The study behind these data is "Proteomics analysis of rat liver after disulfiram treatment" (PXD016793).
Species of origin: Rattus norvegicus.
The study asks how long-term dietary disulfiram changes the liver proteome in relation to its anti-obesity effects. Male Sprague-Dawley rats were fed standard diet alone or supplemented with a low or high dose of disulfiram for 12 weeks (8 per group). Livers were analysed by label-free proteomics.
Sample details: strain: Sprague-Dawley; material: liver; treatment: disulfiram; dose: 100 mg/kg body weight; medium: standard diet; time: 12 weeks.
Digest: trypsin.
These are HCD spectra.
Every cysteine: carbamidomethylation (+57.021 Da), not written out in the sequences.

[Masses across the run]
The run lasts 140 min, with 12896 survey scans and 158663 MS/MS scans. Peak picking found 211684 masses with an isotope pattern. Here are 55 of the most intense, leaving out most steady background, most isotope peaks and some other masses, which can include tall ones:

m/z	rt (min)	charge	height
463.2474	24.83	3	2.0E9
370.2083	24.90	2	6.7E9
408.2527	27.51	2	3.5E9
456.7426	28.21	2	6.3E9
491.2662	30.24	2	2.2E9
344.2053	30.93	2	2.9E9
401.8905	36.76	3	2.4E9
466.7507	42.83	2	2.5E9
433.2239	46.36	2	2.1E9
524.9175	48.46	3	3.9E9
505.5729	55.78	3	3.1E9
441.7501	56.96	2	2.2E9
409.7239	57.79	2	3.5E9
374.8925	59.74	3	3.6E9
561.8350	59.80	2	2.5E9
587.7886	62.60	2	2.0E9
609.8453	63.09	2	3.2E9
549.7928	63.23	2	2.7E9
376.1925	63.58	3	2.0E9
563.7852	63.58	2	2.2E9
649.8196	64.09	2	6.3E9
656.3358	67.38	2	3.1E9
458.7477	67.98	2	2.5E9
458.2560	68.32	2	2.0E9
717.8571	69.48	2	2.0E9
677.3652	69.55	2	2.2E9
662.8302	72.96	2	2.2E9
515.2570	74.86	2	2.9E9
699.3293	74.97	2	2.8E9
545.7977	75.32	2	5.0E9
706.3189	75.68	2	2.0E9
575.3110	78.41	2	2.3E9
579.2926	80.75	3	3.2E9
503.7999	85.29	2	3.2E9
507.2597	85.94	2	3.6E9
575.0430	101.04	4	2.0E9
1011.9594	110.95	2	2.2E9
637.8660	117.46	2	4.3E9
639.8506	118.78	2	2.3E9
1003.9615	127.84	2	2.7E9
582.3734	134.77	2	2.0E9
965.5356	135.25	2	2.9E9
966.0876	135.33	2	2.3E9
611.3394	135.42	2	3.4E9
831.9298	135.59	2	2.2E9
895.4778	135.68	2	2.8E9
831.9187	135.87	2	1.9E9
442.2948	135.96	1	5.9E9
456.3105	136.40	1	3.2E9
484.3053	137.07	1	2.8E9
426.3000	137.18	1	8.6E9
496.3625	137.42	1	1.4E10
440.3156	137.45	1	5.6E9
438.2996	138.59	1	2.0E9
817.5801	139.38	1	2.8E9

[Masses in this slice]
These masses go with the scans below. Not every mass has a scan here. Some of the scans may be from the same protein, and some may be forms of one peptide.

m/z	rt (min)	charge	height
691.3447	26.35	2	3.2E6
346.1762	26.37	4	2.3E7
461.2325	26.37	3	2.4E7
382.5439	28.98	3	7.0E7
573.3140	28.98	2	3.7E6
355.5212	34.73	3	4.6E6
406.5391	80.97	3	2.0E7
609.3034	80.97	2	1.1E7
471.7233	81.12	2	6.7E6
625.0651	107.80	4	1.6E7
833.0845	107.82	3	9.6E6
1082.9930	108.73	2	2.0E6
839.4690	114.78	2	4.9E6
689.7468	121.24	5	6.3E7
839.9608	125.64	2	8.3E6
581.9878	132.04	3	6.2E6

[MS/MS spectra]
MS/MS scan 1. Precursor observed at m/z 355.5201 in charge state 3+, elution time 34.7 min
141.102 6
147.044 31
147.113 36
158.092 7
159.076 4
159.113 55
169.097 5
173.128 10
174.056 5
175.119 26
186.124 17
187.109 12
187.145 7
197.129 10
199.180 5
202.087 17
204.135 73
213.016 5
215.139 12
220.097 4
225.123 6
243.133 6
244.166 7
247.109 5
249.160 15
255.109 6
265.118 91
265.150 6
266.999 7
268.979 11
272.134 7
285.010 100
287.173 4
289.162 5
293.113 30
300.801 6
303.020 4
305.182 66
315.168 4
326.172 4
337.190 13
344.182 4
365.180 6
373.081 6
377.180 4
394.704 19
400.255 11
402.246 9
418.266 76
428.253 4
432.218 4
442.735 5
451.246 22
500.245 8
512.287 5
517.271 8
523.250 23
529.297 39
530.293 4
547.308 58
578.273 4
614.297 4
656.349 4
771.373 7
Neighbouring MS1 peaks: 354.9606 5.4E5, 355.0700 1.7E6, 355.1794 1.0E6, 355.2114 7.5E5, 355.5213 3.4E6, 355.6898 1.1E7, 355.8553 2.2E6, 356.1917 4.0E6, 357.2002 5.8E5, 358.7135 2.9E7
Potential peptides:
* YIDRDLNR (90%)
Identified fragments: 175.119 = y1, 451.246 = y7 2+, 394.704 = y6 2+, 249.160 = a2, 337.190 = y5 2+, 402.246 = y3, 500.245 = y4-NH3, 517.271 = y4, 272.134 = y2-NH3, 771.373 = y6-NH3, 158.092 = y1-NH3, 442.735 = y7-NH3 2+, 289.162 = y2, 656.349 = y5-NH3

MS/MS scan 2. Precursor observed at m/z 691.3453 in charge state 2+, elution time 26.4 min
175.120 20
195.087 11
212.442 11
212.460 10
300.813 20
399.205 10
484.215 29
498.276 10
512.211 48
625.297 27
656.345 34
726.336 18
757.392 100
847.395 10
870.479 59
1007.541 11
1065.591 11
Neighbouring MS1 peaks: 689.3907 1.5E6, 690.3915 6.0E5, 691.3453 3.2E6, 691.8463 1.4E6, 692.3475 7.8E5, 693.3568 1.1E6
Potential peptides:
* TTDGHLTGTVHSR (99%)
Identified fragments: 757.392 = y7, 870.479 = y8, 512.211 = b5, 656.345 = y6, 484.215 = a5, 625.297 = b6, 175.120 = y1, 726.336 = b7, 1007.541 = y9, 195.087 = int GH, 399.205 = y3, 498.276 = y4

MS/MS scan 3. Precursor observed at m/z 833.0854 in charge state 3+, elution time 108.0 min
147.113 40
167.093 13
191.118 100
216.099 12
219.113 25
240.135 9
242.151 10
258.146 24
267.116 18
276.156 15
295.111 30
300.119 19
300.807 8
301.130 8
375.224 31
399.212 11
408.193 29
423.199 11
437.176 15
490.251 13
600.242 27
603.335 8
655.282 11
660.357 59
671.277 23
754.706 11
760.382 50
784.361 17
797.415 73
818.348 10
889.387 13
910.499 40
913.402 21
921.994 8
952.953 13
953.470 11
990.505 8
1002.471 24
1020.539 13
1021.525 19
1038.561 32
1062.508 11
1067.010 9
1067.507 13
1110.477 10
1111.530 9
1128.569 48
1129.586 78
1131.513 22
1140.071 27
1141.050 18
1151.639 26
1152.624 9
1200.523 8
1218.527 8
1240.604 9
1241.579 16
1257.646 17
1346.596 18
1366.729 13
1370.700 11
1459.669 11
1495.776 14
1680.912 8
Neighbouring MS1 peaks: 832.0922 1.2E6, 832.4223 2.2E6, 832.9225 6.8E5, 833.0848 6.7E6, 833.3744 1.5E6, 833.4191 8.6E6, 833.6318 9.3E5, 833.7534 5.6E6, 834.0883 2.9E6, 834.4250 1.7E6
Potential peptides:
* AFPSDHYAIESQIQLHGLDVEK (99%)
Identified fragments: 191.118 = a2, 797.415 = y7, 660.357 = y6, 760.382 = y20 3+, 910.499 = y8, 147.113 = y1, 1038.561 = y9, 375.224 = y3, 1140.071 = y20 2+, 600.242 = int PSDHY, 1151.639 = y10, 219.113 = b2, 258.146 = y2-H2O, 1002.471 = b9, 671.277 = int PSDHYA, 1131.513 = b10, 1021.525 = y9-NH3, 300.119 = int PSD, 1346.596 = b12, 276.156 = y2, 437.176 = int PSDH, 1495.776 = y13, 1366.729 = y12, 889.387 = b8, 1020.539 = y9-H2O, 490.251 = y4, 216.099 = int SQ, 423.199 = int HGLD, 1459.669 = b13, 655.282 = b6, 399.212 = y7 2+, 818.348 = b7, 242.151 = int QI, 1218.527 = b11, 603.335 = y5, 1200.523 = b11-H2O, 990.505 = y17 2+, 921.994 = y16 2+, 301.130 = int HY

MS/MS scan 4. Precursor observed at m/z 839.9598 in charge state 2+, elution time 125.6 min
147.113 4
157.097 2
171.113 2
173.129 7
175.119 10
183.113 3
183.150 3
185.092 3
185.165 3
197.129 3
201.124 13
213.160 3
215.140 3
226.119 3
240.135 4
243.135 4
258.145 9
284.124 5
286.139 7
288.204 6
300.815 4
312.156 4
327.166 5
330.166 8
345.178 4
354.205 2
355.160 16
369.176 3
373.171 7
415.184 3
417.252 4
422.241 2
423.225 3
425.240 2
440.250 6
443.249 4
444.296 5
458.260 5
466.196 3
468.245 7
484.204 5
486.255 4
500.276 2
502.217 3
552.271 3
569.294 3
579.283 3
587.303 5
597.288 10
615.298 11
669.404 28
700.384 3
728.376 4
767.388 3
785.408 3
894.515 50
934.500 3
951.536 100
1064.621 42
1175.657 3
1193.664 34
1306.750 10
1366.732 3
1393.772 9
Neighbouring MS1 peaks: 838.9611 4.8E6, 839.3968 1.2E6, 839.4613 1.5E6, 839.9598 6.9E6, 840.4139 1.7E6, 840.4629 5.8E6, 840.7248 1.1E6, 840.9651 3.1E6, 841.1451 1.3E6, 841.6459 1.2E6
Potential peptides:
* N[Deamidated]GISLELGPQPQGVLR (99%)
Identified fragments: 951.536 = y9, 894.515 = y8, 1064.621 = y10, 1193.664 = y11, 669.404 = y6, 355.160 = b4-H2O, 201.124 = int IS, 615.298 = b6, 597.288 = b6-H2O, 175.119 = y1, 1306.750 = y12, 1393.772 = y13, 258.145 = a3, 330.166 = int SLE, 286.139 = b3, 173.129 = int IS-CO, 373.171 = b4, 468.245 = b5-H2O, 288.204 = y2, 587.303 = a6, 458.260 = a5, 444.296 = y4, 728.376 = b7, 443.249 = int ISLE, 486.255 = b5, 243.135 = int LE, 312.156 = int SLE-H2O, 345.178 = a4, 785.408 = b8, 700.384 = a7, 183.113 = int IS-H2O, 213.160 = int VL, 767.388 = b8-H2O, 215.140 = int LE-CO, 185.165 = int VL-CO, 226.119 = int PQ, 1175.657 = y11-H2O, 157.097 = int GV, 171.113 = int GI

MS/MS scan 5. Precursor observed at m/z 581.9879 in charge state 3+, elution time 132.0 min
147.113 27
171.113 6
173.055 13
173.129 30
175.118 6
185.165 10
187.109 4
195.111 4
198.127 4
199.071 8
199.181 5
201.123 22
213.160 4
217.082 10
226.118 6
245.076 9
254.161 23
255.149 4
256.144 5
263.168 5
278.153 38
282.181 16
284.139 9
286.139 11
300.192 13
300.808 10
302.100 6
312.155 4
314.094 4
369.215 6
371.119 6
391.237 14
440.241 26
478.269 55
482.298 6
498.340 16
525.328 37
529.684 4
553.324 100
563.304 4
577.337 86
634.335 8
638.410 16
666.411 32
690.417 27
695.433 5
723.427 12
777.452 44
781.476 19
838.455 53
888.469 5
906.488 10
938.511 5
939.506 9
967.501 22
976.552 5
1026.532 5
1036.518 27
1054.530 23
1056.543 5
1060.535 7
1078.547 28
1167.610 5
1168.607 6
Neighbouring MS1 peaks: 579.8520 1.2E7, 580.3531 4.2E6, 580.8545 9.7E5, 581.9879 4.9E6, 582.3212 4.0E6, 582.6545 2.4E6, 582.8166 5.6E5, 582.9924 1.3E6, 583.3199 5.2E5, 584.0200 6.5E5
Potential peptides:
* RPWIIGDESIVSLMK (99%)
Identified fragments: 553.324 = b4, 577.337 = y5, 478.269 = y4, 838.455 = b7, 777.452 = y7, 278.153 = y2, 525.328 = a4, 666.411 = b5, 173.129 = int SI-CO, 1078.547 = y10, 690.417 = y6, 147.113 = y1, 1036.518 = b9-H2O, 440.241 = b3, 254.161 = b2, 1054.530 = b9, 201.123 = int SI, 967.501 = b8, 282.181 = int SIV-H2O, 638.410 = a5, 391.237 = y3, 173.055 = int GD, 300.192 = int SIV, 723.427 = b6, 286.139 = int IGD, 217.082 = int ES, 906.488 = y8, 185.165 = int IV-CO, 939.506 = a8, 284.139 = int PW, 245.076 = int DE, 199.071 = int ES-H2O, 1060.535 = y10-H2O, 1168.607 = b10 iso1, 302.100 = int GDE, 171.113 = int IG, 695.433 = a6, 256.144 = int PW-CO, 1026.532 = a9, 1167.610 = b10, 213.160 = int IV, 187.109 = int VS

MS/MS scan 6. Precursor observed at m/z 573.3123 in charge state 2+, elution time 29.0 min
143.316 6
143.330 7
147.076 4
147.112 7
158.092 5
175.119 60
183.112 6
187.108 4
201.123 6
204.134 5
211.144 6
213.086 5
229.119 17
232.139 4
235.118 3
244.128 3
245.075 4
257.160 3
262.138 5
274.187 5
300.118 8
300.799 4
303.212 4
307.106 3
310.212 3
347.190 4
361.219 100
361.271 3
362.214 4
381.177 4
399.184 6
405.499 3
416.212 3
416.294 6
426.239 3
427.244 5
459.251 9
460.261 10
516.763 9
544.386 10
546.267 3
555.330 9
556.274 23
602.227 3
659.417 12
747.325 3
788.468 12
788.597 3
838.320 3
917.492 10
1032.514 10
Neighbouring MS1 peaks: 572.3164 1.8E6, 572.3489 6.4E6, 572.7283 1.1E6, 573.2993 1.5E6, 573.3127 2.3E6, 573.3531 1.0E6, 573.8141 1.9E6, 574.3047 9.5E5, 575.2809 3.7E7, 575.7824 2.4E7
Potential peptides:
* LDEEDKLKR (99%)
Identified fragments: 175.119 = y1, 229.119 = b2, 788.468 = y6, 659.417 = y5, 1032.514 = y8, 917.492 = y7, 544.386 = y4, 459.251 = y7 2+, 516.763 = y8 2+, 201.123 = a2, 416.294 = y3, 158.092 = y1-NH3, 303.212 = y2, 602.227 = b5

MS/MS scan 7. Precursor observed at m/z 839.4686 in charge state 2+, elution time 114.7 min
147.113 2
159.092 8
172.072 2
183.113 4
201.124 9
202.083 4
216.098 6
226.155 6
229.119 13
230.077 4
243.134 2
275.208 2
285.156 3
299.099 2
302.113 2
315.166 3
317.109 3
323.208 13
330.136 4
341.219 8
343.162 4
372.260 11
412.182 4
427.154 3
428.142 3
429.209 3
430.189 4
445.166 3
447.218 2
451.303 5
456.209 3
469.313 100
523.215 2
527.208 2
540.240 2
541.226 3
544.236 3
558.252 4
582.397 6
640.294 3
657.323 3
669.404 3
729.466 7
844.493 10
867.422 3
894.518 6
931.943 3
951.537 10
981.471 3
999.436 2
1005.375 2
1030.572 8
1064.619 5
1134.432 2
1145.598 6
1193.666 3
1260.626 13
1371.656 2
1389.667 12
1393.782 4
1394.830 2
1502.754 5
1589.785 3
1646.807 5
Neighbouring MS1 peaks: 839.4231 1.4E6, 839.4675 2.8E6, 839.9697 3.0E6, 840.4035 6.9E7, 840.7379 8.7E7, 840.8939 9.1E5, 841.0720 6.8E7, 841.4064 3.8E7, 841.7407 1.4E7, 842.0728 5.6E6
Compared with scan 4, the neutral mass is about 0.98 Da lighter. Shared peaks include scan 4's y6, y8, y9, y10, y11 and y13. Shifted by that mass: scan 4's b3 to 285.156.
Potential peptides:
* NGISLELGPQPQGVLR (90%)
Identified fragments: 951.537 = y9, 894.518 = y8, 1064.619 = y10, 1393.782 = y13, 285.156 = b3, 1193.666 = y11, 669.404 = y6, 172.072 = b2

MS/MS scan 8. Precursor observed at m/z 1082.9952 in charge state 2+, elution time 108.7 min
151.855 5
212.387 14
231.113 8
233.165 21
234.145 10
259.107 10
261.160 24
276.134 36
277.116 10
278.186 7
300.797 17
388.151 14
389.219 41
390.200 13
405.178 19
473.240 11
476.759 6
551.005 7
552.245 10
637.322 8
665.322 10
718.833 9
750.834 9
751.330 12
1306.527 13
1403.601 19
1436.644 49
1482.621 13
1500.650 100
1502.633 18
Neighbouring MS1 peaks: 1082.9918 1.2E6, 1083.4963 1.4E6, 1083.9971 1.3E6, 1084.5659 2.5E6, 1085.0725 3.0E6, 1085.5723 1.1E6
Potential peptides:
* LFQFEPPGTESYSM[Oxidation]DSVSK (90%)
Identified fragments: 1500.650 = y14, 389.219 = b3, 276.134 = int FQ, 261.160 = b2, 233.165 = a2, 1403.601 = y13, 405.178 = int QFE, 751.330 = y7-H2O, 277.116 = int FE, 665.322 = b5, 259.107 = int FE-H2O, 234.145 = y2, 552.245 = int FQFE, 718.833 = y14-CH4SO 2+, 750.834 = y14 2+

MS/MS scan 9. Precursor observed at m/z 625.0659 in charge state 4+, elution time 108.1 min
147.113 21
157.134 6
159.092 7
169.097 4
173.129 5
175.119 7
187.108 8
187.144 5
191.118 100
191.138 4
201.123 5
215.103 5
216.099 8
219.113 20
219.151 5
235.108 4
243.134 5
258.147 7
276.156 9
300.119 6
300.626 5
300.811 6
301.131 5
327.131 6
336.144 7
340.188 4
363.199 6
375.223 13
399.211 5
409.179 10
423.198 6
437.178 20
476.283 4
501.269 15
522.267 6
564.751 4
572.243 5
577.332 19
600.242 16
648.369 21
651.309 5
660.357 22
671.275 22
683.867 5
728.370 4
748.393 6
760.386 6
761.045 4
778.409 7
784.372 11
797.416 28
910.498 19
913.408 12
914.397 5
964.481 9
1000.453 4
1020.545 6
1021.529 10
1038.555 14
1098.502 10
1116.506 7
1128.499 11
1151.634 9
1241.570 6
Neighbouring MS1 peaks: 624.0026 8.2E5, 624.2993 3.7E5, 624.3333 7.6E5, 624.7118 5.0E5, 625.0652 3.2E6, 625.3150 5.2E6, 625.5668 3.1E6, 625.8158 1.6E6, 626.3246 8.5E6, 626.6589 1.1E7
The same neutral mass as scan 3, at another charge and at about the same time. Recurring here: scan 3's y3, y6, y7, y7 2+, y8, y9, y10 and y20 3+.
Potential peptides:
* AFPSDHYAIESQIQLHGLDVEK (99%)
Identified fragments: 191.118 = a2, 797.416 = y7, 671.275 = int PSDHYA, 660.357 = y6, 147.113 = y1, 437.178 = int PSDH, 219.113 = b2, 910.498 = y8, 600.242 = int PSDHY, 1038.555 = y9, 375.223 = y3, 784.372 = b21 3+, 1021.529 = y9-NH3, 1151.634 = y10, 276.156 = y2, 216.099 = int SQ, 187.108 = int DV-CO, 258.147 = y2-H2O, 423.198 = int HGLD, 760.386 = y20 3+, 748.393 = y13 2+, 1020.545 = y9-H2O, 300.119 = int PSD, 215.103 = int DV, 399.211 = y7 2+, 683.867 = y12 2+, 301.131 = int HY, 243.134 = int IE, 235.108 = int YA

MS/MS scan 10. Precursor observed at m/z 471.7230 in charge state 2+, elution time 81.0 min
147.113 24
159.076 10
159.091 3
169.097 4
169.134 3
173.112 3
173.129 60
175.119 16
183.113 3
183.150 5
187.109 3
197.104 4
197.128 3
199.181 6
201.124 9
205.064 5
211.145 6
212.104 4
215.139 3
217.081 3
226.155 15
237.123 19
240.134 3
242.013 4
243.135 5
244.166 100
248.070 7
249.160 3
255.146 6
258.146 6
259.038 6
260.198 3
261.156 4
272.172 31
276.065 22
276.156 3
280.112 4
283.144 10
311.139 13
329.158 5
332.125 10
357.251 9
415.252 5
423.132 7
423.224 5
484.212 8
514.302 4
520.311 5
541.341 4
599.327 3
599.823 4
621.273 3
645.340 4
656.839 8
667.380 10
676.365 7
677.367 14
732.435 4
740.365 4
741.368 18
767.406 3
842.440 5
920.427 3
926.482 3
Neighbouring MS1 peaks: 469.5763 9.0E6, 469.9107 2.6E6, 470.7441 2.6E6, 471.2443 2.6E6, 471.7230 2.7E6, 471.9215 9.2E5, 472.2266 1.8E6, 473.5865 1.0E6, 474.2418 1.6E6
Potential peptides:
* DCFYIPK (99%)
Identified fragments: 244.166 = y2, 147.113 = y1, 276.065 = b2, 226.155 = y2-H2O, 667.380 = y5, 357.251 = y3, 423.132 = b3, 248.070 = a2, 520.311 = y4

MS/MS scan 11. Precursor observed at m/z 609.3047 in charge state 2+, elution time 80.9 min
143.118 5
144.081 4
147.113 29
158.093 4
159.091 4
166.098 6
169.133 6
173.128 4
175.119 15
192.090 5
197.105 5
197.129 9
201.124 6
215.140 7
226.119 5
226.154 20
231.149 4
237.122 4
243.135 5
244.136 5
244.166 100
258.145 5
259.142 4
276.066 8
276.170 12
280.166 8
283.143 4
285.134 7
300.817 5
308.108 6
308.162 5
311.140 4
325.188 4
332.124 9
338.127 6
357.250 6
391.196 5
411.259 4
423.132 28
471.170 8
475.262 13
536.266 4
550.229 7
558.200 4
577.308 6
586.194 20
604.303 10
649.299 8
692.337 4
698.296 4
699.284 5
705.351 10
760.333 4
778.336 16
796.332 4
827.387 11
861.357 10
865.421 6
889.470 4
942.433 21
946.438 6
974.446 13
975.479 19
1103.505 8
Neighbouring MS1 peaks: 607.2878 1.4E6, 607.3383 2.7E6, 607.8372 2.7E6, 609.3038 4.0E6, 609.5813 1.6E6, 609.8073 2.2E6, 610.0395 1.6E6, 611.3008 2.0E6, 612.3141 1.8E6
Against scan 10, this peptide measures about 275.16 Da heavier. The peaks in common include that scan's y1, y2 and y3. Shifted by that mass: that scan's b3 to 698.296 (b5 here).
Potential peptides:
* FKDCFYIPK (99%)
Identified fragments: 244.166 = y2, 147.113 = y1, 423.132 = int DCF, 942.433 = y7, 586.194 = int DCFY, 226.154 = y2-H2O, 974.446 = b7, 276.170 = b2, 861.357 = b6, 471.170 = int CFY, 357.250 = y3, 391.196 = b3, 698.296 = b5, 259.142 = b2-NH3

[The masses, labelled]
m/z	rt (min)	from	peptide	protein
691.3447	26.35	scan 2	TTDGHLTGTVHSR	Acy3
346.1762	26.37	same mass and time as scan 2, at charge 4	TTDGHLTGTVHSR	Acy3
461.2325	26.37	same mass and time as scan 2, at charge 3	TTDGHLTGTVHSR	Acy3
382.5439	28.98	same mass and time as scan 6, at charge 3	LDEEDKLKR	Kynu
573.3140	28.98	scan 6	LDEEDKLKR	Kynu
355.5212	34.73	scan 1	YIDRDLNR	Acy3
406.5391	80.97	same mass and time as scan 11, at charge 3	FKDCFYIPK	Kynu
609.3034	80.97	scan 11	FKDCFYIPK	Kynu
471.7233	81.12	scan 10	DCFYIPK	Kynu
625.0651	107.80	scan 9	AFPSDHYAIESQIQLHGLDVEK	Kynu
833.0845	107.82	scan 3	AFPSDHYAIESQIQLHGLDVEK	Kynu
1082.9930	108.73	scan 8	LFQFEPPGTESYSM[Oxidation]DSVSK	Acy3
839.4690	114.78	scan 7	NGISLELGPQPQGVLR	Acy3
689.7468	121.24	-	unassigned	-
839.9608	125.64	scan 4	N[Deamidated]GISLELGPQPQGVLR	Acy3
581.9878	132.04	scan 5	RPWIIGDESIVSLMK	Kynu

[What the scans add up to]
- Scans 1, 2, 4, 7 and 8: 4 peptides of N-acyl-aromatic-L-amino acid amidohydrolase (carboxylate-forming) (Acy3, Q5M876). These scans cover residues 64-71, 154-188 and 234-246 of its 319 residues.
- Scans 3, 5, 6, 9, 10 and 11: 5 peptides of Kynureninase (Kynu, P70712). These scans cover residues 33-50, 107-121 and 164-185 of its 464 residues.